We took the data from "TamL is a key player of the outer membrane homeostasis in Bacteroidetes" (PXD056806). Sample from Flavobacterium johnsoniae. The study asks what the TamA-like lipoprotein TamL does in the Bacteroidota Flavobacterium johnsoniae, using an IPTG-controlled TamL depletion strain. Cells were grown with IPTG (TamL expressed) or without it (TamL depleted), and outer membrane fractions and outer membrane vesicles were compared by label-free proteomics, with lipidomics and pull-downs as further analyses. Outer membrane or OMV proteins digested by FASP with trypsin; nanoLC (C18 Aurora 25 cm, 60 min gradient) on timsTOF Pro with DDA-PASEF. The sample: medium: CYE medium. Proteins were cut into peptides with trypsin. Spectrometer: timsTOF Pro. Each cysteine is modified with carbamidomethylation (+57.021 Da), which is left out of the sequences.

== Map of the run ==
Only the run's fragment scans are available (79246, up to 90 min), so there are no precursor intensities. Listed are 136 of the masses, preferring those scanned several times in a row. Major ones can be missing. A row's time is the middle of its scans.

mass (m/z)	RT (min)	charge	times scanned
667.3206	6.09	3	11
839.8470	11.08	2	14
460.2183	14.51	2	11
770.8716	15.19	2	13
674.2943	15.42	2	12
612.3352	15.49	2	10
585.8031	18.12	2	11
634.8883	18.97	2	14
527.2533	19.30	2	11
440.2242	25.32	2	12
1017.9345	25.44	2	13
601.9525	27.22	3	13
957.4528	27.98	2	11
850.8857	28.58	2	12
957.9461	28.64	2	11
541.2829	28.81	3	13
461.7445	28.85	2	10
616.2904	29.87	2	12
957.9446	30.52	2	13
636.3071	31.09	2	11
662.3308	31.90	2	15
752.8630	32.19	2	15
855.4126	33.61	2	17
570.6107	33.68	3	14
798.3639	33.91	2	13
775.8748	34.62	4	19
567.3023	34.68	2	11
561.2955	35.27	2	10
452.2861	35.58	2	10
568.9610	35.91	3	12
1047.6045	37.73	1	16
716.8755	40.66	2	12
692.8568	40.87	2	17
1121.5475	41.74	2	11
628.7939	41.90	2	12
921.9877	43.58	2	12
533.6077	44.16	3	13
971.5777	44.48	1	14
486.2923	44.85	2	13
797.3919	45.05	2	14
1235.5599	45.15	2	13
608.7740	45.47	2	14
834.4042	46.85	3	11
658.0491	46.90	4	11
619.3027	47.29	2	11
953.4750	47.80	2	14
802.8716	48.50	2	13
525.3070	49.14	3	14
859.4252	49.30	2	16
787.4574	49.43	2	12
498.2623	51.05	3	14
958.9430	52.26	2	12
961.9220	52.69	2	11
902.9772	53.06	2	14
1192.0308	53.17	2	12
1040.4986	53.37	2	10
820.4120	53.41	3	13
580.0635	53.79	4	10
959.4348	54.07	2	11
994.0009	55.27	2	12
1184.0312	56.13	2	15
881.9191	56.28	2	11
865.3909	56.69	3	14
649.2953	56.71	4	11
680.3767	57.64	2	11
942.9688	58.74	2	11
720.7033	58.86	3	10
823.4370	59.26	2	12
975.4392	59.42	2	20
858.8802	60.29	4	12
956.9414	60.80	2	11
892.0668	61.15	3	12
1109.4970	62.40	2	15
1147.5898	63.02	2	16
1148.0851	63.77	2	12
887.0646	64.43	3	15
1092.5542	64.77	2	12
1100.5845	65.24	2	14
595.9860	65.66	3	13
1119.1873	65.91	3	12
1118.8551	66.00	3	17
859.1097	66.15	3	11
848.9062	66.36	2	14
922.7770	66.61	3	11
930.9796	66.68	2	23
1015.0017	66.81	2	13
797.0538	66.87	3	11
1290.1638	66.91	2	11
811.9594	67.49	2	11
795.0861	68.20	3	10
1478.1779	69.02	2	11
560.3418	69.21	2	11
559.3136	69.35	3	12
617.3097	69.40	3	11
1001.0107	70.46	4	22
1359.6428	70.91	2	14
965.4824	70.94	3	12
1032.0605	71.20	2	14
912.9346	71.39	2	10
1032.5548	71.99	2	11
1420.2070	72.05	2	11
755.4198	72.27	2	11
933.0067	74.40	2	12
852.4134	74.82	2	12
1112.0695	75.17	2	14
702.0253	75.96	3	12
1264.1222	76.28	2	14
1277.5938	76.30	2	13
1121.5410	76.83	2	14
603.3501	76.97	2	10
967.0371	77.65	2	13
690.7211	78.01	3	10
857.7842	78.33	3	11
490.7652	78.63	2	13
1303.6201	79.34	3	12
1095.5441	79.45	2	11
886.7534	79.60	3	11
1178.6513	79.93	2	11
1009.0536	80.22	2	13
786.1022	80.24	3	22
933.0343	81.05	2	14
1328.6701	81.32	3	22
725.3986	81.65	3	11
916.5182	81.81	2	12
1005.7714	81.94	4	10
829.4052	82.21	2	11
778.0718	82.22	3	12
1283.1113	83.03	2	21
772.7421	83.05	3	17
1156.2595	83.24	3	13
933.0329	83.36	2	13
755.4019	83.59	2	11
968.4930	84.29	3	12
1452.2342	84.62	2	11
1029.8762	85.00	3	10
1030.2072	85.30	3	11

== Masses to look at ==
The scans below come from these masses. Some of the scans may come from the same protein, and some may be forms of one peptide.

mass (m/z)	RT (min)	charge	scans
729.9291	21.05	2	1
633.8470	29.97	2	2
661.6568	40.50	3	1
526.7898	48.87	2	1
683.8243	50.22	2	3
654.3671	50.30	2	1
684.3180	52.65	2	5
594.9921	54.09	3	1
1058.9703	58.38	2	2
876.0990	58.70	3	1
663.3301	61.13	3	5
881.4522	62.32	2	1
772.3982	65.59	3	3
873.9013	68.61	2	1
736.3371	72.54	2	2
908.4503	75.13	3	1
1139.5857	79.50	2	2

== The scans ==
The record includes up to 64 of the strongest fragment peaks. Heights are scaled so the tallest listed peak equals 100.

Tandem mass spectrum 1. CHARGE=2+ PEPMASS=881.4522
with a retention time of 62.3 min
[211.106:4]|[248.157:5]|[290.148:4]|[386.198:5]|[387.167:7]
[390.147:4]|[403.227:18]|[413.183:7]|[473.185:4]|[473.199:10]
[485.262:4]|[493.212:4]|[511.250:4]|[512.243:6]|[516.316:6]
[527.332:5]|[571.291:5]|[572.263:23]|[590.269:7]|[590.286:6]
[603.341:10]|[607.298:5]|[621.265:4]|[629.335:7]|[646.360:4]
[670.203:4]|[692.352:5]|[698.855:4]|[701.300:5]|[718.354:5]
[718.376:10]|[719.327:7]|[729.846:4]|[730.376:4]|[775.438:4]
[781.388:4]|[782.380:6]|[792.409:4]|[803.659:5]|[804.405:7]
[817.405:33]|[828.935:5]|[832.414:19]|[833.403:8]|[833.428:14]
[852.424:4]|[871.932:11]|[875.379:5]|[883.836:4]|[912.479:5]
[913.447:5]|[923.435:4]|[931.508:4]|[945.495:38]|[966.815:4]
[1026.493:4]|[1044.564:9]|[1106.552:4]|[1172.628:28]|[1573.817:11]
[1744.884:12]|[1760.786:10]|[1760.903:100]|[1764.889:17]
Proposed sequence: STSQSVQVLNDSILDR
Est. probability: 0.99
Assigned peaks:
[211.106:4] unknown|[248.157:5] unknown|[290.148:4] y2|[386.198:5] y3-NH3|[387.167:7] unknown
[390.147:4] unknown|[403.227:18] y3|[413.183:7] unknown|[473.185:4] unknown|[473.199:10] b5-H2O
[485.262:4] unknown|[493.212:4] unknown|[511.250:4] unknown|[512.243:6] unknown|[516.316:6] y4
[527.332:5] unknown|[571.291:5] unknown|[572.263:23] b6-H2O|[590.269:7] unknown|[590.286:6] b6
[603.341:10] y5|[607.298:5] unknown|[621.265:4] unknown|[629.335:7] unknown|[646.360:4] unknown
[670.203:4] unknown|[692.352:5] unknown|[698.855:4] unknown|[701.300:5] b7-NH3|[718.354:5] unknown
[718.376:10] y6|[719.327:7] unknown|[729.846:4] unknown|[730.376:4] unknown|[775.438:4] unknown
[781.388:4] unknown|[782.380:6] unknown|[792.409:4] unknown|[803.659:5] unknown|[804.405:7] unknown
[817.405:33] b8|[828.935:5] y15-H2O^2+|[832.414:19] y7|[833.403:8] unknown|[833.428:14] unknown
[852.424:4] unknown|[871.932:11] unknown|[875.379:5] unknown|[883.836:4] unknown|[912.479:5] b9-H2O
[913.447:5] b9-NH3|[923.435:4] unknown|[931.508:4] unknown|[945.495:38] y8|[966.815:4] unknown
[1026.493:4] unknown|[1044.564:9] y9|[1106.552:4] unknown|[1172.628:28] y10|[1573.817:11] y14
[1744.884:12] unknown|[1760.786:10] unknown|[1760.903:100] unknown|[1764.889:17] unknown

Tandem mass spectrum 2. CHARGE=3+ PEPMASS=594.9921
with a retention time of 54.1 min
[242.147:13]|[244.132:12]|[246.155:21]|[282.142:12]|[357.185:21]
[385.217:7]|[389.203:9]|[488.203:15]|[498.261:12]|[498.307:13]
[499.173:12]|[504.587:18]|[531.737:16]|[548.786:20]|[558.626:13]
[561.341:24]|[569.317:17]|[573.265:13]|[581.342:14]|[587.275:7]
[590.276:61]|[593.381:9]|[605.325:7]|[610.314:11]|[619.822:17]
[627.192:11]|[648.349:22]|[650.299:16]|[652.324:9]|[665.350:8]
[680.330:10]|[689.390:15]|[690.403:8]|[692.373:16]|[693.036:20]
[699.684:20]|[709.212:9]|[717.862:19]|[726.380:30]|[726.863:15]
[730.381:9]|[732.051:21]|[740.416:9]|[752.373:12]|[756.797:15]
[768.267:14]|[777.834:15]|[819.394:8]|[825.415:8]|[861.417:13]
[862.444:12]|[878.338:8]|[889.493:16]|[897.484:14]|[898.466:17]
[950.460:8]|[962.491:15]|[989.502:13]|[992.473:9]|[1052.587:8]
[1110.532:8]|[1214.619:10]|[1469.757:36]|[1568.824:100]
Proposed sequence: TIVSSDKYSLQVSISR
Est. probability: 0.90
Assigned peaks:
[242.147:13] unknown|[244.132:12] unknown|[246.155:21] unknown|[282.142:12] unknown|[357.185:21] unknown
[385.217:7] unknown|[389.203:9] unknown|[488.203:15] unknown|[498.261:12] unknown|[498.307:13] unknown
[499.173:12] unknown|[504.587:18] unknown|[531.737:16] unknown|[548.786:20] unknown|[558.626:13] unknown
[561.341:24] y5|[569.317:17] unknown|[573.265:13] unknown|[581.342:14] unknown|[587.275:7] unknown
[590.276:61] unknown|[593.381:9] unknown|[605.325:7] unknown|[610.314:11] unknown|[619.822:17] unknown
[627.192:11] unknown|[648.349:22] y11^2+|[650.299:16] unknown|[652.324:9] unknown|[665.350:8] unknown
[680.330:10] unknown|[689.390:15] y6|[690.403:8] unknown|[692.373:16] unknown|[693.036:20] unknown
[699.684:20] unknown|[709.212:9] unknown|[717.862:19] unknown|[726.380:30] y13-H2O^2+|[726.863:15] y13-NH3^2+
[730.381:9] unknown|[732.051:21] unknown|[740.416:9] unknown|[752.373:12] unknown|[756.797:15] unknown
[768.267:14] unknown|[777.834:15] unknown|[819.394:8] unknown|[825.415:8] unknown|[861.417:13] unknown
[862.444:12] unknown|[878.338:8] unknown|[889.493:16] y8|[897.484:14] unknown|[898.466:17] unknown
[950.460:8] unknown|[962.491:15] unknown|[989.502:13] unknown|[992.473:9] unknown|[1052.587:8] y9
[1110.532:8] unknown|[1214.619:10] unknown|[1469.757:36] y13|[1568.824:100] y14

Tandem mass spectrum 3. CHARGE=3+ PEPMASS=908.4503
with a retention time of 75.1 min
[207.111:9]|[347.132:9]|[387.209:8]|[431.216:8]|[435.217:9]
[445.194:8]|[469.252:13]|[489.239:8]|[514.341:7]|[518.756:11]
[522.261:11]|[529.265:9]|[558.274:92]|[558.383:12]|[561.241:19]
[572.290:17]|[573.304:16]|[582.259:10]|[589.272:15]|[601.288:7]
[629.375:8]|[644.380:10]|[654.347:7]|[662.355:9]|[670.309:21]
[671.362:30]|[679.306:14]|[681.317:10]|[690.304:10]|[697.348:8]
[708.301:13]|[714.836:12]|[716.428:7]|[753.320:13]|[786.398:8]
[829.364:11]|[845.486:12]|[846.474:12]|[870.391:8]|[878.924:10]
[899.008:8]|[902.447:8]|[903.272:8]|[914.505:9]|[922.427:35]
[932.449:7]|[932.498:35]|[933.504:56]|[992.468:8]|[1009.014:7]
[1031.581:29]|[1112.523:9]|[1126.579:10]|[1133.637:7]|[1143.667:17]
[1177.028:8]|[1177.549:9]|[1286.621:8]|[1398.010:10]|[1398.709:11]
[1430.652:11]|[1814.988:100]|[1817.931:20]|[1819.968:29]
Proposed sequence: FGQNNFTINGTYAYTVSESQQLIK
Est. probability: 0.90
Assigned peaks:
[207.111:9] unknown|[347.132:9] unknown|[387.209:8] unknown|[431.216:8] unknown|[435.217:9] unknown
[445.194:8] unknown|[469.252:13] unknown|[489.239:8] unknown|[514.341:7] unknown|[518.756:11] unknown
[522.261:11] unknown|[529.265:9] unknown|[558.274:92] unknown|[558.383:12] unknown|[561.241:19] b5
[572.290:17] unknown|[573.304:16] unknown|[582.259:10] unknown|[589.272:15] unknown|[601.288:7] unknown
[629.375:8] unknown|[644.380:10] unknown|[654.347:7] unknown|[662.355:9] unknown|[670.309:21] unknown
[671.362:30] unknown|[679.306:14] unknown|[681.317:10] unknown|[690.304:10] b6-H2O|[697.348:8] unknown
[708.301:13] b6|[714.836:12] unknown|[716.428:7] y6|[753.320:13] unknown|[786.398:8] unknown
[829.364:11] unknown|[845.486:12] y7|[846.474:12] unknown|[870.391:8] unknown|[878.924:10] unknown
[899.008:8] unknown|[902.447:8] precursor-H2O^3+|[903.272:8] unknown|[914.505:9] y8-H2O|[922.427:35] b8
[932.449:7] unknown|[932.498:35] y8|[933.504:56] unknown|[992.468:8] unknown|[1009.014:7] unknown
[1031.581:29] y9|[1112.523:9] unknown|[1126.579:10] unknown|[1133.637:7] unknown|[1143.667:17] unknown
[1177.028:8] unknown|[1177.549:9] b11-NH3|[1286.621:8] unknown|[1398.010:10] unknown|[1398.709:11] unknown
[1430.652:11] unknown|[1814.988:100] unknown|[1817.931:20] unknown|[1819.968:29] unknown

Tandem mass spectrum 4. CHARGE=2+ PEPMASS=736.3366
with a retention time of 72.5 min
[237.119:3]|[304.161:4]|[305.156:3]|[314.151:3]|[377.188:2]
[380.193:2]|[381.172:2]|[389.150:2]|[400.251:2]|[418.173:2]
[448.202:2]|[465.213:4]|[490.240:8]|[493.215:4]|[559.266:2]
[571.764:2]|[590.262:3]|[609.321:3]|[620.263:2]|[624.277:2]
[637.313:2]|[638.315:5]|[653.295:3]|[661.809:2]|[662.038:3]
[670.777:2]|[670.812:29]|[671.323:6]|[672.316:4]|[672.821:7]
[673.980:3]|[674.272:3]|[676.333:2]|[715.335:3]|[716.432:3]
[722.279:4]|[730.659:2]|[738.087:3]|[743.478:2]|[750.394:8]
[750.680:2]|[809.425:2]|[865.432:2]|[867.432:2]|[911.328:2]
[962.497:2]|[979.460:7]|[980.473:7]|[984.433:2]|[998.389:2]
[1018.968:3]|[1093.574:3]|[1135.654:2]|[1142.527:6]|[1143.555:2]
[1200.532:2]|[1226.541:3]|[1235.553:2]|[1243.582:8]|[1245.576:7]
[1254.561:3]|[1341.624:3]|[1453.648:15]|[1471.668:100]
Proposed sequence: MPTYNDLFWER
Est. probability: 0.99
Assigned peaks:
[237.119:3] unknown|[304.161:4] y2|[305.156:3] unknown|[314.151:3] unknown|[377.188:2] unknown
[380.193:2] unknown|[381.172:2] unknown|[389.150:2] unknown|[400.251:2] unknown|[418.173:2] unknown
[448.202:2] unknown|[465.213:4] a4|[490.240:8] y3|[493.215:4] b4|[559.266:2] unknown
[571.764:2] y8^2+|[590.262:3] unknown|[609.321:3] unknown|[620.263:2] unknown|[624.277:2] unknown
[637.313:2] y4|[638.315:5] unknown|[653.295:3] unknown|[661.809:2] y10-H2O^2+|[662.038:3] unknown
[670.777:2] unknown|[670.812:29] y10^2+|[671.323:6] unknown|[672.316:4] unknown|[672.821:7] unknown
[673.980:3] unknown|[674.272:3] unknown|[676.333:2] unknown|[715.335:3] unknown|[716.432:3] unknown
[722.279:4] b6|[730.659:2] unknown|[738.087:3] unknown|[743.478:2] unknown|[750.394:8] y5
[750.680:2] unknown|[809.425:2] unknown|[865.432:2] y6|[867.432:2] unknown|[911.328:2] unknown
[962.497:2] unknown|[979.460:7] y7|[980.473:7] unknown|[984.433:2] unknown|[998.389:2] unknown
[1018.968:3] unknown|[1093.574:3] unknown|[1135.654:2] unknown|[1142.527:6] y8|[1143.555:2] unknown
[1200.532:2] unknown|[1226.541:3] y9-NH3|[1235.553:2] unknown|[1243.582:8] y9|[1245.576:7] unknown
[1254.561:3] unknown|[1341.624:3] unknown|[1453.648:15] unknown|[1471.668:100] precursor

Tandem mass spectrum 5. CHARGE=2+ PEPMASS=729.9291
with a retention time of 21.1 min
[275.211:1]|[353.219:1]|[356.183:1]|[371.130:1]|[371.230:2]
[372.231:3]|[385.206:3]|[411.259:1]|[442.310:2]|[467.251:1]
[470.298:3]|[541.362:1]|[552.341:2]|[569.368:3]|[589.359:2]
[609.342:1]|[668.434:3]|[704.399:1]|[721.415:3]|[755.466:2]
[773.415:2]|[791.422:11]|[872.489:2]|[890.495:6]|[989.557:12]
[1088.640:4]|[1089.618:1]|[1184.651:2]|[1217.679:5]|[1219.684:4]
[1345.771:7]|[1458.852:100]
Proposed sequence: LKEVVVSDSNLKK
Est. probability: 0.99
Assigned peaks:
[275.211:1] y2|[353.219:1] b3-H2O|[356.183:1] unknown|[371.130:1] unknown|[371.230:2] b3
[372.231:3] unknown|[385.206:3] unknown|[411.259:1] unknown|[442.310:2] unknown|[467.251:1] unknown
[470.298:3] b4|[541.362:1] unknown|[552.341:2] b5-NH3|[569.368:3] b5|[589.359:2] y5
[609.342:1] y11^2+|[668.434:3] b6|[704.399:1] y6|[721.415:3] precursor-NH3^2+|[755.466:2] b7
[773.415:2] y7-H2O|[791.422:11] y7|[872.489:2] y8-H2O|[890.495:6] y8|[989.557:12] y9
[1088.640:4] y10|[1089.618:1] unknown|[1184.651:2] b11|[1217.679:5] y11|[1219.684:4] unknown
[1345.771:7] y12|[1458.852:100] precursor

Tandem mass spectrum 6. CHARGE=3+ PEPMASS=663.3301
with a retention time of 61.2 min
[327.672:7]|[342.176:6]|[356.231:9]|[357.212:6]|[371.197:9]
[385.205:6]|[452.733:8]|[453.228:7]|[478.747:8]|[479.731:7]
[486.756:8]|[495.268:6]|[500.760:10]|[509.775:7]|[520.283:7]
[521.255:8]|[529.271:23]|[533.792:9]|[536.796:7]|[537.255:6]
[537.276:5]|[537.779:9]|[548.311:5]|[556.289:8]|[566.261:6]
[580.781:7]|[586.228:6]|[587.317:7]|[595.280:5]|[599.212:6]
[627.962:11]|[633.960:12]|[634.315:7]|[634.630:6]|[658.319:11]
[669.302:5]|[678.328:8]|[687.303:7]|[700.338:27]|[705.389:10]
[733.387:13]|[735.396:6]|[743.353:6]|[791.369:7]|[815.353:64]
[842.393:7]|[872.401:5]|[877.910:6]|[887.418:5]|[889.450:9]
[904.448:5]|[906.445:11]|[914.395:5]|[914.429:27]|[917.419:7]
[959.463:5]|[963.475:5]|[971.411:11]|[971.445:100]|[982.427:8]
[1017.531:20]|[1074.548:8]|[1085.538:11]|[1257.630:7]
Proposed sequence: IKDYNVGNIGVDYDFGAK
Est. probability: 0.99
Assigned peaks:
[327.672:7] unknown|[342.176:6] int. GNIG|[356.231:9] unknown|[357.212:6] b3|[371.197:9] unknown
[385.205:6] int. IGVD|[452.733:8] b8^2+|[453.228:7] unknown|[478.747:8] unknown|[479.731:7] unknown
[486.756:8] unknown|[495.268:6] unknown|[500.760:10] b9-NH3^2+|[509.775:7] unknown|[520.283:7] b4
[521.255:8] unknown|[529.271:23] b10-NH3^2+|[533.792:9] unknown|[536.796:7] unknown|[537.255:6] unknown
[537.276:5] y5|[537.779:9] b10^2+|[548.311:5] unknown|[556.289:8] unknown|[566.261:6] unknown
[580.781:7] unknown|[586.228:6] unknown|[587.317:7] b11^2+|[595.280:5] unknown|[599.212:6] unknown
[627.962:11] unknown|[633.960:12] unknown|[634.315:7] b5|[634.630:6] unknown|[658.319:11] unknown
[669.302:5] unknown|[678.328:8] unknown|[687.303:7] unknown|[700.338:27] y6|[705.389:10] a6
[733.387:13] b6|[735.396:6] unknown|[743.353:6] unknown|[791.369:7] unknown|[815.353:64] y7
[842.393:7] unknown|[872.401:5] unknown|[877.910:6] unknown|[887.418:5] b8-NH3|[889.450:9] unknown
[904.448:5] b8|[906.445:11] unknown|[914.395:5] unknown|[914.429:27] y8|[917.419:7] unknown
[959.463:5] unknown|[963.475:5] unknown|[971.411:11] unknown|[971.445:100] y9|[982.427:8] unknown
[1017.531:20] b9|[1074.548:8] b10|[1085.538:11] unknown|[1257.630:7] unknown

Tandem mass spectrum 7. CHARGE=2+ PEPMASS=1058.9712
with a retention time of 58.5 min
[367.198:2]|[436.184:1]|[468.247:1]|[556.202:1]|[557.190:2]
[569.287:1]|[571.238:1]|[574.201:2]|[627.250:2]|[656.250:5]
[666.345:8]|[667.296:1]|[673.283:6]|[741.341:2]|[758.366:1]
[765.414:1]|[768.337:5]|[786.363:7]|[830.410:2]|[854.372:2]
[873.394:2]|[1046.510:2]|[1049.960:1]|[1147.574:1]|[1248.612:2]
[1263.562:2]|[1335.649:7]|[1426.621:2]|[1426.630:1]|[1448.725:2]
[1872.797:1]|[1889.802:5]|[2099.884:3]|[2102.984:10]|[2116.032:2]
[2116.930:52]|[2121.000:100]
Proposed sequence: NIN[Deamidated]GQYYNTSMNTTFGYK
Est. probability: 0.75
Also possible: NINGQ[Deamidated]YYNTSMNTTFGYK (0.10); another sequence or form (0.15)
The peaks do not settle the modification site.
Assigned peaks for the leading candidate:
[367.198:2] y3|[436.184:1] unknown|[468.247:1] unknown|[556.202:1] unknown|[557.190:2] unknown
[569.287:1] unknown|[571.238:1] unknown|[574.201:2] unknown|[627.250:2] unknown|[656.250:5] unknown
[666.345:8] unknown|[667.296:1] unknown|[673.283:6] b6-H2O|[741.341:2] unknown|[758.366:1] unknown
[765.414:1] unknown|[768.337:5] unknown|[786.363:7] unknown|[830.410:2] y7|[854.372:2] b7
[873.394:2] unknown|[1046.510:2] unknown|[1049.960:1] precursor-H2O^2+|[1147.574:1] unknown|[1248.612:2] unknown
[1263.562:2] y11|[1335.649:7] unknown|[1426.621:2] unknown|[1426.630:1] y12|[1448.725:2] unknown
[1872.797:1] y16-NH3|[1889.802:5] y16|[2099.884:3] unknown|[2102.984:10] unknown|[2116.032:2] unknown
[2116.930:52] precursor|[2121.000:100] unknown

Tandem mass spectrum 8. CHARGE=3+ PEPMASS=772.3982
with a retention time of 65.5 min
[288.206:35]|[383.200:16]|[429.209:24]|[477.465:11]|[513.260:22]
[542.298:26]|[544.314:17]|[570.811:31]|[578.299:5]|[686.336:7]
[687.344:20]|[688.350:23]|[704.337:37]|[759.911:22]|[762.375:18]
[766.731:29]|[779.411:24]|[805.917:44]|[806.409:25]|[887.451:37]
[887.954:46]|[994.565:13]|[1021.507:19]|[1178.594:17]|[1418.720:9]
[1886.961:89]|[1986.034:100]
Proposed sequence: AGGGSVLYGSSAIGGSIHLNNDLR
Est. probability: 0.90
Assigned peaks:
[288.206:35] y2|[383.200:16] unknown|[429.209:24] b6|[477.465:11] unknown|[513.260:22] unknown
[542.298:26] b7|[544.314:17] unknown|[570.811:31] unknown|[578.299:5] unknown|[686.336:7] unknown
[687.344:20] b8-H2O|[688.350:23] unknown|[704.337:37] unknown|[759.911:22] unknown|[762.375:18] b9
[766.731:29] precursor-NH3^3+|[779.411:24] unknown|[805.917:44] y16^2+|[806.409:25] unknown|[887.451:37] y17^2+
[887.954:46] y17^2+ isotope|[994.565:13] unknown|[1021.507:19] unknown|[1178.594:17] y11-NH3|[1418.720:9] unknown
[1886.961:89] y18|[1986.034:100] y19

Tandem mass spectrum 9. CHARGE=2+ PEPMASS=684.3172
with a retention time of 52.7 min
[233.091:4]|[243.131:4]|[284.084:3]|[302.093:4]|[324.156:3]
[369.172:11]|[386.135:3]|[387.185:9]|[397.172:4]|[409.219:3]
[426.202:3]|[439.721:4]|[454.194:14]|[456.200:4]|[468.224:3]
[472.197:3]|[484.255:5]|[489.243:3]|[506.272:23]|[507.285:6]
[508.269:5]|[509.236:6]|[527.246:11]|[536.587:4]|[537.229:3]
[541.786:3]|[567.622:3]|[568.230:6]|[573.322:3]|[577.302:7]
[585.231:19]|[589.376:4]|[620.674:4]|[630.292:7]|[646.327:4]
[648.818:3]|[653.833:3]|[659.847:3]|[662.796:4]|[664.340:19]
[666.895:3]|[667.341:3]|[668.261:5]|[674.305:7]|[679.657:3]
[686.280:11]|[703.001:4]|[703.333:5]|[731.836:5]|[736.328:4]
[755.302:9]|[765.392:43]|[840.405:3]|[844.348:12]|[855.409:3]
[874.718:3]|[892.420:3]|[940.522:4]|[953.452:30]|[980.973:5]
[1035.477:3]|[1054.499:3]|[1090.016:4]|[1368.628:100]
Proposed sequence: EN[Deamidated]GLGMTSAPSFR
Est. probability: 0.95
Assigned peaks:
[233.091:4] unknown|[243.131:4] unknown|[284.084:3] b3-H2O|[302.093:4] b3|[324.156:3] y6-NH3^2+
[369.172:11] unknown|[386.135:3] unknown|[387.185:9] unknown|[397.172:4] b4-H2O|[409.219:3] y3
[426.202:3] unknown|[439.721:4] y8-H2O^2+|[454.194:14] b5-H2O|[456.200:4] unknown|[468.224:3] y9-H2O^2+
[472.197:3] b5|[484.255:5] unknown|[489.243:3] y4-NH3|[506.272:23] y4|[507.285:6] unknown
[508.269:5] unknown|[509.236:6] unknown|[527.246:11] unknown|[536.587:4] unknown|[537.229:3] unknown
[541.786:3] unknown|[567.622:3] unknown|[568.230:6] unknown|[573.322:3] unknown|[577.302:7] y5
[585.231:19] b6-H2O|[589.376:4] unknown|[620.674:4] unknown|[630.292:7] unknown|[646.327:4] y6-H2O
[648.818:3] unknown|[653.833:3] unknown|[659.847:3] unknown|[662.796:4] unknown|[664.340:19] y6
[666.895:3] unknown|[667.341:3] unknown|[668.261:5] unknown|[674.305:7] unknown|[679.657:3] unknown
[686.280:11] b7-H2O|[703.001:4] unknown|[703.333:5] unknown|[731.836:5] unknown|[736.328:4] unknown
[755.302:9] unknown|[765.392:43] y7|[840.405:3] unknown|[844.348:12] b9-H2O|[855.409:3] unknown
[874.718:3] unknown|[892.420:3] unknown|[940.522:4] unknown|[953.452:30] y9|[980.973:5] unknown
[1035.477:3] unknown|[1054.499:3] unknown|[1090.016:4] unknown|[1368.628:100] unknown

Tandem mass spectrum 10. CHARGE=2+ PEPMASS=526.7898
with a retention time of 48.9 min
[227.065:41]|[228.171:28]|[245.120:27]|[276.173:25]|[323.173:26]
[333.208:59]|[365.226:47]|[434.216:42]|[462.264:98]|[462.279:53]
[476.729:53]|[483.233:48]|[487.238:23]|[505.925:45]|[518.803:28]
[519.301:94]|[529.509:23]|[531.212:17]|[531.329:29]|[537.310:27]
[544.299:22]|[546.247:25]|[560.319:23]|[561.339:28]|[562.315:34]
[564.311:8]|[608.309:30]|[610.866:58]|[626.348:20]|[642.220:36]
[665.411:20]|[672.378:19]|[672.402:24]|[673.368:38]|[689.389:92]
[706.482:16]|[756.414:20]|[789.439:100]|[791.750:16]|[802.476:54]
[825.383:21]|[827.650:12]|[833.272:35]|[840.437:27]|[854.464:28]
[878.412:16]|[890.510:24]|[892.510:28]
Proposed sequence: YSLQVSISR
Est. probability: 0.99
Assigned peaks:
[227.065:41] unknown|[228.171:28] unknown|[245.120:27] y2-NH3|[276.173:25] unknown|[323.173:26] unknown
[333.208:59] unknown|[365.226:47] unknown|[434.216:42] unknown|[462.264:98] y4|[462.279:53] unknown
[476.729:53] unknown|[483.233:48] unknown|[487.238:23] unknown|[505.925:45] unknown|[518.803:28] unknown
[519.301:94] unknown|[529.509:23] unknown|[531.212:17] unknown|[531.329:29] unknown|[537.310:27] unknown
[544.299:22] y5-NH3|[546.247:25] unknown|[560.319:23] unknown|[561.339:28] y5|[562.315:34] unknown
[564.311:8] unknown|[608.309:30] unknown|[610.866:58] unknown|[626.348:20] unknown|[642.220:36] unknown
[665.411:20] unknown|[672.378:19] y6-NH3|[672.402:24] unknown|[673.368:38] unknown|[689.389:92] y6
[706.482:16] unknown|[756.414:20] unknown|[789.439:100] unknown|[791.750:16] unknown|[802.476:54] y7
[825.383:21] unknown|[827.650:12] unknown|[833.272:35] unknown|[840.437:27] unknown|[854.464:28] unknown
[878.412:16] unknown|[890.510:24] unknown|[892.510:28] unknown

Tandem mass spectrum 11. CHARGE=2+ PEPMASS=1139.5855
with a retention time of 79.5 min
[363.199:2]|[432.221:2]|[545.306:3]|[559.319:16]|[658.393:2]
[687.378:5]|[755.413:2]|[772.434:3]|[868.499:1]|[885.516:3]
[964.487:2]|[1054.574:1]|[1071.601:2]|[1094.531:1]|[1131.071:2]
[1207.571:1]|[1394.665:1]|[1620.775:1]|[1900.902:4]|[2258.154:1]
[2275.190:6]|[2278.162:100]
Proposed sequence: IGFQVLNLWNENYQPVTSR
Est. probability: 0.99
Assigned peaks:
[363.199:2] y3|[432.221:2] int. GFQV|[545.306:3] b5|[559.319:16] y5|[658.393:2] b6
[687.378:5] y6|[755.413:2] b7-NH3|[772.434:3] b7|[868.499:1] b8-NH3|[885.516:3] b8
[964.487:2] y8|[1054.574:1] b9-NH3|[1071.601:2] b9|[1094.531:1] unknown|[1131.071:2] precursor-NH3^2+
[1207.571:1] y10|[1394.665:1] unknown|[1620.775:1] y13|[1900.902:4] unknown|[2258.154:1] unknown
[2275.190:6] unknown|[2278.162:100] precursor

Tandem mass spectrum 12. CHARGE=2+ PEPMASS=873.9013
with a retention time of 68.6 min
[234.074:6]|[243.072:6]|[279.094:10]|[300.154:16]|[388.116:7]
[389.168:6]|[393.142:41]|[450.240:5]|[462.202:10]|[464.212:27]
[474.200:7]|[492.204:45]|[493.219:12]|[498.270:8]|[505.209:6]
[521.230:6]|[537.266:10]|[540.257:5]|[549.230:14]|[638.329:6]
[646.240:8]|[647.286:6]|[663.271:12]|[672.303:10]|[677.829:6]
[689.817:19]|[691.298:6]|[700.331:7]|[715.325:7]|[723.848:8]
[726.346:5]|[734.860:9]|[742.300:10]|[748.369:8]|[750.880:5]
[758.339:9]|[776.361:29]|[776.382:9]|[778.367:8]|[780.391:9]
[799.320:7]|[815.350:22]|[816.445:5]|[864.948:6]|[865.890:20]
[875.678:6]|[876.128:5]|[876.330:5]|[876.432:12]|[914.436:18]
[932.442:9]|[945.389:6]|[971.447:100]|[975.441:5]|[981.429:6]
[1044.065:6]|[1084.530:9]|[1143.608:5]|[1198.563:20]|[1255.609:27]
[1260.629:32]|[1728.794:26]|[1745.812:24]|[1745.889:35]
Against scan 6, the neutral mass is about 241.18 Da lighter. Recurring here: scan 6's y5, y6, y7, y8 and y9. Shifted by that mass: that scan's b5 to 393.14 (b3 here), b6 to 492.20 (b4 here), b8 to 663.27 (b6 here), b9 to 776.36 (b7 here).
Proposed sequence: DYNVGNIGVDYDFGAK
Est. probability: 0.99
Assigned peaks:
[234.074:6] unknown|[243.072:6] unknown|[279.094:10] b2|[300.154:16] unknown|[388.116:7] unknown
[389.168:6] unknown|[393.142:41] b3|[450.240:5] unknown|[462.202:10] unknown|[464.212:27] a4
[474.200:7] b4-H2O|[492.204:45] b4|[493.219:12] unknown|[498.270:8] unknown|[505.209:6] unknown
[521.230:6] unknown|[537.266:10] y5|[540.257:5] unknown|[549.230:14] b5|[638.329:6] unknown
[646.240:8] b6-NH3|[647.286:6] unknown|[663.271:12] b6|[672.303:10] unknown|[677.829:6] y13^2+
[689.817:19] unknown|[691.298:6] unknown|[700.331:7] y6|[715.325:7] unknown|[723.848:8] unknown
[726.346:5] y14-NH3^2+|[734.860:9] y14^2+|[742.300:10] unknown|[748.369:8] unknown|[750.880:5] unknown
[758.339:9] b7-H2O|[776.361:29] b7|[776.382:9] unknown|[778.367:8] unknown|[780.391:9] unknown
[799.320:7] unknown|[815.350:22] y7|[816.445:5] unknown|[864.948:6] unknown|[865.890:20] unknown
[875.678:6] unknown|[876.128:5] unknown|[876.330:5] unknown|[876.432:12] unknown|[914.436:18] y8
[932.442:9] b9|[945.389:6] unknown|[971.447:100] y9|[975.441:5] unknown|[981.429:6] unknown
[1044.065:6] unknown|[1084.530:9] y10|[1143.608:5] unknown|[1198.563:20] y11|[1255.609:27] y12
[1260.629:32] unknown|[1728.794:26] unknown|[1745.812:24] unknown|[1745.889:35] unknown

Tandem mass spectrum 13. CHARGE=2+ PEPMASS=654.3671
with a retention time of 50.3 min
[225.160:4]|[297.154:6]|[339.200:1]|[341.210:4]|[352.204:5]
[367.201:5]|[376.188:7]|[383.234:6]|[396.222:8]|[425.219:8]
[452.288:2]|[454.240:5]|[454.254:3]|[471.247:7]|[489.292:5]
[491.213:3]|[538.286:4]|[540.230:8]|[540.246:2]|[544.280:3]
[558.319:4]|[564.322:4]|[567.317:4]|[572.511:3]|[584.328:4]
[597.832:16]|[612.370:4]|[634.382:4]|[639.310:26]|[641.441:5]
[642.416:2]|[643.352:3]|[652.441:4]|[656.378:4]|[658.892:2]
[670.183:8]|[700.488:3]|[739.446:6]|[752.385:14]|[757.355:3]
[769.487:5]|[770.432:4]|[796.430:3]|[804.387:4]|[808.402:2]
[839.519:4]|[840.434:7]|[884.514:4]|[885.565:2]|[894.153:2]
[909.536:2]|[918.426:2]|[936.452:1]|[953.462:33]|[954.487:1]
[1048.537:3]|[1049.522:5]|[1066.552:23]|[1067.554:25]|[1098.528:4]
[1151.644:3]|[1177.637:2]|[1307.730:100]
Proposed sequence: IKLNSIVDYSR
Est. probability: 0.99
Assigned peaks:
[225.160:4] b2-NH3|[297.154:6] unknown|[339.200:1] unknown|[341.210:4] unknown|[352.204:5] unknown
[367.201:5] unknown|[376.188:7] unknown|[383.234:6] unknown|[396.222:8] unknown|[425.219:8] y3
[452.288:2] b4-NH3|[454.240:5] unknown|[454.254:3] unknown|[471.247:7] unknown|[489.292:5] unknown
[491.213:3] unknown|[538.286:4] unknown|[540.230:8] unknown|[540.246:2] y4|[544.280:3] unknown
[558.319:4] b10-H2O^2+|[564.322:4] unknown|[567.317:4] b10^2+|[572.511:3] unknown|[584.328:4] unknown
[597.832:16] y10^2+|[612.370:4] unknown|[634.382:4] unknown|[639.310:26] y5|[641.441:5] unknown
[642.416:2] unknown|[643.352:3] unknown|[652.441:4] unknown|[656.378:4] unknown|[658.892:2] unknown
[670.183:8] unknown|[700.488:3] unknown|[739.446:6] unknown|[752.385:14] y6|[757.355:3] unknown
[769.487:5] unknown|[770.432:4] unknown|[796.430:3] unknown|[804.387:4] unknown|[808.402:2] unknown
[839.519:4] unknown|[840.434:7] unknown|[884.514:4] unknown|[885.565:2] unknown|[894.153:2] unknown
[909.536:2] unknown|[918.426:2] unknown|[936.452:1] y8-NH3|[953.462:33] y8|[954.487:1] unknown
[1048.537:3] y9-H2O|[1049.522:5] y9-NH3|[1066.552:23] y9|[1067.554:25] y9 isotope|[1098.528:4] unknown
[1151.644:3] unknown|[1177.637:2] y10-NH3|[1307.730:100] precursor

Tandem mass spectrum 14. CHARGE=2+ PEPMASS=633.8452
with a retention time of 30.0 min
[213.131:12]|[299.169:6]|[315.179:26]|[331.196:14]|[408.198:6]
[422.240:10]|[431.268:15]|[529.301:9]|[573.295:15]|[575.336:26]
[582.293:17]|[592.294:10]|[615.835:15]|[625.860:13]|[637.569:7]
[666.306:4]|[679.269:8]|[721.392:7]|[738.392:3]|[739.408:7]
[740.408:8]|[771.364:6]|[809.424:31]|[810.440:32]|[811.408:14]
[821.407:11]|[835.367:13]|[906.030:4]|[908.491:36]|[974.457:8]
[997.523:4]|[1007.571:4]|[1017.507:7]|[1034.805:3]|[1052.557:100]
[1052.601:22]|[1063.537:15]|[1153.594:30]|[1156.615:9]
Proposed sequence: LTGSVAYNWKK
Est. probability: 0.99
Assigned peaks:
[213.131:12] unknown|[299.169:6] unknown|[315.179:26] int. WK|[331.196:14] unknown|[408.198:6] unknown
[422.240:10] unknown|[431.268:15] unknown|[529.301:9] b6|[573.295:15] unknown|[575.336:26] y4
[582.293:17] unknown|[592.294:10] unknown|[615.835:15] unknown|[625.860:13] unknown|[637.569:7] unknown
[666.306:4] unknown|[679.269:8] unknown|[721.392:7] unknown|[738.392:3] y5|[739.408:7] unknown
[740.408:8] unknown|[771.364:6] unknown|[809.424:31] y6|[810.440:32] unknown|[811.408:14] unknown
[821.407:11] unknown|[835.367:13] unknown|[906.030:4] unknown|[908.491:36] y7|[974.457:8] b9-H2O
[997.523:4] unknown|[1007.571:4] unknown|[1017.507:7] unknown|[1034.805:3] unknown|[1052.557:100] y9
[1052.601:22] unknown|[1063.537:15] unknown|[1153.594:30] y10|[1156.615:9] unknown

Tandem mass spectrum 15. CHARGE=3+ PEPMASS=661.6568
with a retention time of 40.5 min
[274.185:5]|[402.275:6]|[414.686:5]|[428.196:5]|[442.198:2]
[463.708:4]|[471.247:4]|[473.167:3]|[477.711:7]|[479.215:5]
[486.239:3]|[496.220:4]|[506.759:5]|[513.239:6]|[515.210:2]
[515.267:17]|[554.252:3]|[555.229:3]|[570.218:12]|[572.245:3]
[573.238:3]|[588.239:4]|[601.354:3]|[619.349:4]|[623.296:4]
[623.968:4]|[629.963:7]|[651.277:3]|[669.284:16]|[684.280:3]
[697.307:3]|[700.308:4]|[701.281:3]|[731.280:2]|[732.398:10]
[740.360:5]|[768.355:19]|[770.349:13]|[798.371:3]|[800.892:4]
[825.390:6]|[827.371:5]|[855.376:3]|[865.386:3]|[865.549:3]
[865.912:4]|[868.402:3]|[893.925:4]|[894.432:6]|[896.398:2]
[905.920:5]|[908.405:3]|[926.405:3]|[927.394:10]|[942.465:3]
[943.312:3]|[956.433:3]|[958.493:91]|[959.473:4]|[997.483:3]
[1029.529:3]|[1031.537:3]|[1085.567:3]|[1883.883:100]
Proposed sequence: VPGEGGGDVWAPENTDKVR
Est. probability: 0.99
Assigned peaks:
[274.185:5] y2|[402.275:6] y3|[414.686:5] unknown|[428.196:5] unknown|[442.198:2] unknown
[463.708:4] unknown|[471.247:4] y8-NH3^2+|[473.167:3] unknown|[477.711:7] unknown|[479.215:5] unknown
[486.239:3] unknown|[496.220:4] unknown|[506.759:5] y9-NH3^2+|[513.239:6] unknown|[515.210:2] unknown
[515.267:17] y9^2+|[554.252:3] b7|[555.229:3] unknown|[570.218:12] unknown|[572.245:3] unknown
[573.238:3] unknown|[588.239:4] unknown|[601.354:3] unknown|[619.349:4] unknown|[623.296:4] unknown
[623.968:4] unknown|[629.963:7] unknown|[651.277:3] b8-H2O|[669.284:16] b8|[684.280:3] unknown
[697.307:3] unknown|[700.308:4] unknown|[701.281:3] unknown|[731.280:2] unknown|[732.398:10] y6
[740.360:5] a9|[768.355:19] b9|[770.349:13] unknown|[798.371:3] unknown|[800.892:4] y15^2+
[825.390:6] unknown|[827.371:5] unknown|[855.376:3] b17^2+|[865.386:3] unknown|[865.549:3] unknown
[865.912:4] unknown|[868.402:3] unknown|[893.925:4] y17^2+|[894.432:6] y17^2+ isotope|[896.398:2] b18-NH3^2+
[905.920:5] unknown|[908.405:3] unknown|[926.405:3] unknown|[927.394:10] unknown|[942.465:3] y18^2+
[943.312:3] unknown|[956.433:3] unknown|[958.493:91] y8|[959.473:4] unknown|[997.483:3] unknown
[1029.529:3] y9|[1031.537:3] unknown|[1085.567:3] unknown|[1883.883:100] y18

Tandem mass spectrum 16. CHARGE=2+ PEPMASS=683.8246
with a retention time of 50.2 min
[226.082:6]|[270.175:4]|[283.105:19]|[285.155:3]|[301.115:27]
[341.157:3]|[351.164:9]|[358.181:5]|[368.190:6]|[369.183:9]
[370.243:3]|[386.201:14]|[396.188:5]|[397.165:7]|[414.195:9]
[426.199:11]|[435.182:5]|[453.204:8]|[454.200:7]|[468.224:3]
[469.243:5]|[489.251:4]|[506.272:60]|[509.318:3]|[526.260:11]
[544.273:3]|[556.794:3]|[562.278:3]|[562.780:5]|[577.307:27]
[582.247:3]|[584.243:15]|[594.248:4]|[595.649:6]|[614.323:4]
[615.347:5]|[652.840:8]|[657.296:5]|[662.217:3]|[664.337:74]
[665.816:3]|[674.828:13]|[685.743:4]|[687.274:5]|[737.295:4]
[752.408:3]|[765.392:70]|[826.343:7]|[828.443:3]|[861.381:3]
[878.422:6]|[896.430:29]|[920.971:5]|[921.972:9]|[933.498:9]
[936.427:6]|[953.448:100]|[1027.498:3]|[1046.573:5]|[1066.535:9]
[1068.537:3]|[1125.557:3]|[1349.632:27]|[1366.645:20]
Relative to scan 9, the neutral mass is about 0.99 Da lighter. Shared peaks include scan 9's y4, y5, y6, y7 and y9. Moved by the same mass: that scan's b3 to 301.12.
Proposed sequence: ENGLGMTSAPSFR
Est. probability: 0.99
Assigned peaks:
[226.082:6] b2-H2O|[270.175:4] unknown|[283.105:19] b3-H2O|[285.155:3] int. NGL|[301.115:27] b3
[341.157:3] unknown|[351.164:9] unknown|[358.181:5] unknown|[368.190:6] unknown|[369.183:9] unknown
[370.243:3] unknown|[386.201:14] a4|[396.188:5] b4-H2O|[397.165:7] b4-NH3|[414.195:9] b4
[426.199:11] unknown|[435.182:5] unknown|[453.204:8] b5-H2O|[454.200:7] b5-NH3|[468.224:3] y9-H2O^2+
[469.243:5] unknown|[489.251:4] y4-NH3|[506.272:60] y4|[509.318:3] unknown|[526.260:11] unknown
[544.273:3] unknown|[556.794:3] unknown|[562.278:3] y11^2+|[562.780:5] unknown|[577.307:27] y5
[582.247:3] unknown|[584.243:15] b6-H2O|[594.248:4] unknown|[595.649:6] unknown|[614.323:4] unknown
[615.347:5] unknown|[652.840:8] unknown|[657.296:5] unknown|[662.217:3] unknown|[664.337:74] y6
[665.816:3] unknown|[674.828:13] precursor-H2O^2+|[685.743:4] unknown|[687.274:5] unknown|[737.295:4] unknown
[752.408:3] unknown|[765.392:70] y7|[826.343:7] unknown|[828.443:3] unknown|[861.381:3] b9
[878.422:6] y8-H2O|[896.430:29] y8|[920.971:5] unknown|[921.972:9] unknown|[933.498:9] unknown
[936.427:6] y9-NH3|[953.448:100] y9|[1027.498:3] unknown|[1046.573:5] unknown|[1066.535:9] y10
[1068.537:3] unknown|[1125.557:3] unknown|[1349.632:27] unknown|[1366.645:20] precursor

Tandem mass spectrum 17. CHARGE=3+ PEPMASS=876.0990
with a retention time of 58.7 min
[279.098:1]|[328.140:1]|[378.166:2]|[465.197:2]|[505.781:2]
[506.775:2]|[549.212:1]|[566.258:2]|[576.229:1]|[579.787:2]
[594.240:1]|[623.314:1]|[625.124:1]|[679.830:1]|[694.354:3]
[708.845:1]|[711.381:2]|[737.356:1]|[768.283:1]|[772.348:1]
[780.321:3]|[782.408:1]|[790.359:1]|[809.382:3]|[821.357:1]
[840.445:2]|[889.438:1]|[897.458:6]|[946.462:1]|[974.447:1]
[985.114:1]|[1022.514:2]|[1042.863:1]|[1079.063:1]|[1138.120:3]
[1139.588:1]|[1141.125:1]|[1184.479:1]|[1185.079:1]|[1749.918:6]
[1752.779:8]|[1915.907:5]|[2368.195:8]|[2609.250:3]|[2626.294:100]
Proposed sequence: SGNPNLKPETSYQAEIGNEFFRK
Est. probability: 0.90
Assigned peaks:
[279.098:1] unknown|[328.140:1] unknown|[378.166:2] unknown|[465.197:2] unknown|[505.781:2] y8^2+
[506.775:2] unknown|[549.212:1] unknown|[566.258:2] b6-NH3|[576.229:1] unknown|[579.787:2] unknown
[594.240:1] unknown|[623.314:1] unknown|[625.124:1] unknown|[679.830:1] unknown|[694.354:3] b7-NH3
[708.845:1] b13^2+|[711.381:2] b7|[737.356:1] unknown|[768.283:1] unknown|[772.348:1] unknown
[780.321:3] unknown|[782.408:1] unknown|[790.359:1] unknown|[809.382:3] unknown|[821.357:1] unknown
[840.445:2] y6|[889.438:1] unknown|[897.458:6] y7|[946.462:1] unknown|[974.447:1] unknown
[985.114:1] unknown|[1022.514:2] y17^2+|[1042.863:1] unknown|[1079.063:1] y18^2+|[1138.120:3] unknown
[1139.588:1] y9|[1141.125:1] unknown|[1184.479:1] unknown|[1185.079:1] unknown|[1749.918:6] unknown
[1752.779:8] unknown|[1915.907:5] y16|[2368.195:8] y20|[2609.250:3] unknown|[2626.294:100] precursor

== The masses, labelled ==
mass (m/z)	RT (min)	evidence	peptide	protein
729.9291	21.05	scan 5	LKEVVVSDSNLKK	TonB-dependent receptor (A5FNU5)
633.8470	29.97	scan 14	LTGSVAYNWKK	TonB-dependent receptor (A5FNU5)
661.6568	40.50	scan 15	VPGEGGGDVWAPENTDKVR	TonB-dependent receptor (A5FNU5)
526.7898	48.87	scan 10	YSLQVSISR	TonB-dependent receptor (A5FNU5)
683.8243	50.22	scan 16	ENGLGMTSAPSFR	TonB-dependent receptor (A5FNU5)
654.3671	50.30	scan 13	IKLNSIVDYSR	TonB-dependent receptor (A5FNU5)
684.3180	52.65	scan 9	EN[Deamidated]GLGMTSAPSFR	TonB-dependent receptor (A5FNU5)
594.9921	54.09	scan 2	TIVSSDKYSLQVSISR	TonB-dependent receptor (A5FNU5)
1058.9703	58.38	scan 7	NIN[Deamidated]GQYYNTSMNTTFGYK (site uncertain)	TonB-dependent receptor (A5FNU5)
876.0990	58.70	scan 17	SGNPNLKPETSYQAEIGNEFFRK	TonB-dependent receptor (A5FNU5)
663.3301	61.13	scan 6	IKDYNVGNIGVDYDFGAK	TonB-dependent receptor (A5FNU5)
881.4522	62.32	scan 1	STSQSVQVLNDSILDR	TonB-dependent receptor (A5FNU5)
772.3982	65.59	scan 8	AGGGSVLYGSSAIGGSIHLNNDLR	TonB-dependent receptor (A5FNU5)
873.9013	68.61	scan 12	DYNVGNIGVDYDFGAK	TonB-dependent receptor (A5FNU5)
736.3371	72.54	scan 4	MPTYNDLFWER	TonB-dependent receptor (A5FNU5)
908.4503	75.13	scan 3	FGQNNFTINGTYAYTVSESQQLIK	TonB-dependent receptor (A5FNU5)
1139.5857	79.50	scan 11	IGFQVLNLWNENYQPVTSR	TonB-dependent receptor (A5FNU5)

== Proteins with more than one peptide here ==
- Scans 1, 2, 3, 4, 5, 6, 7, 8, 9, 10, 11, 12, 13, 14, 15, 16 and 17: 16 peptides of TonB-dependent receptor (Fjoh_0091, A5FNU5). These scans cover residues 15-27, 29-44, 63-75, 116-139, 164-179, 196-213, 309-319, 393-426, 446-464, 478-501, 517-527, 552-569 and 574-592 of its 607 residues.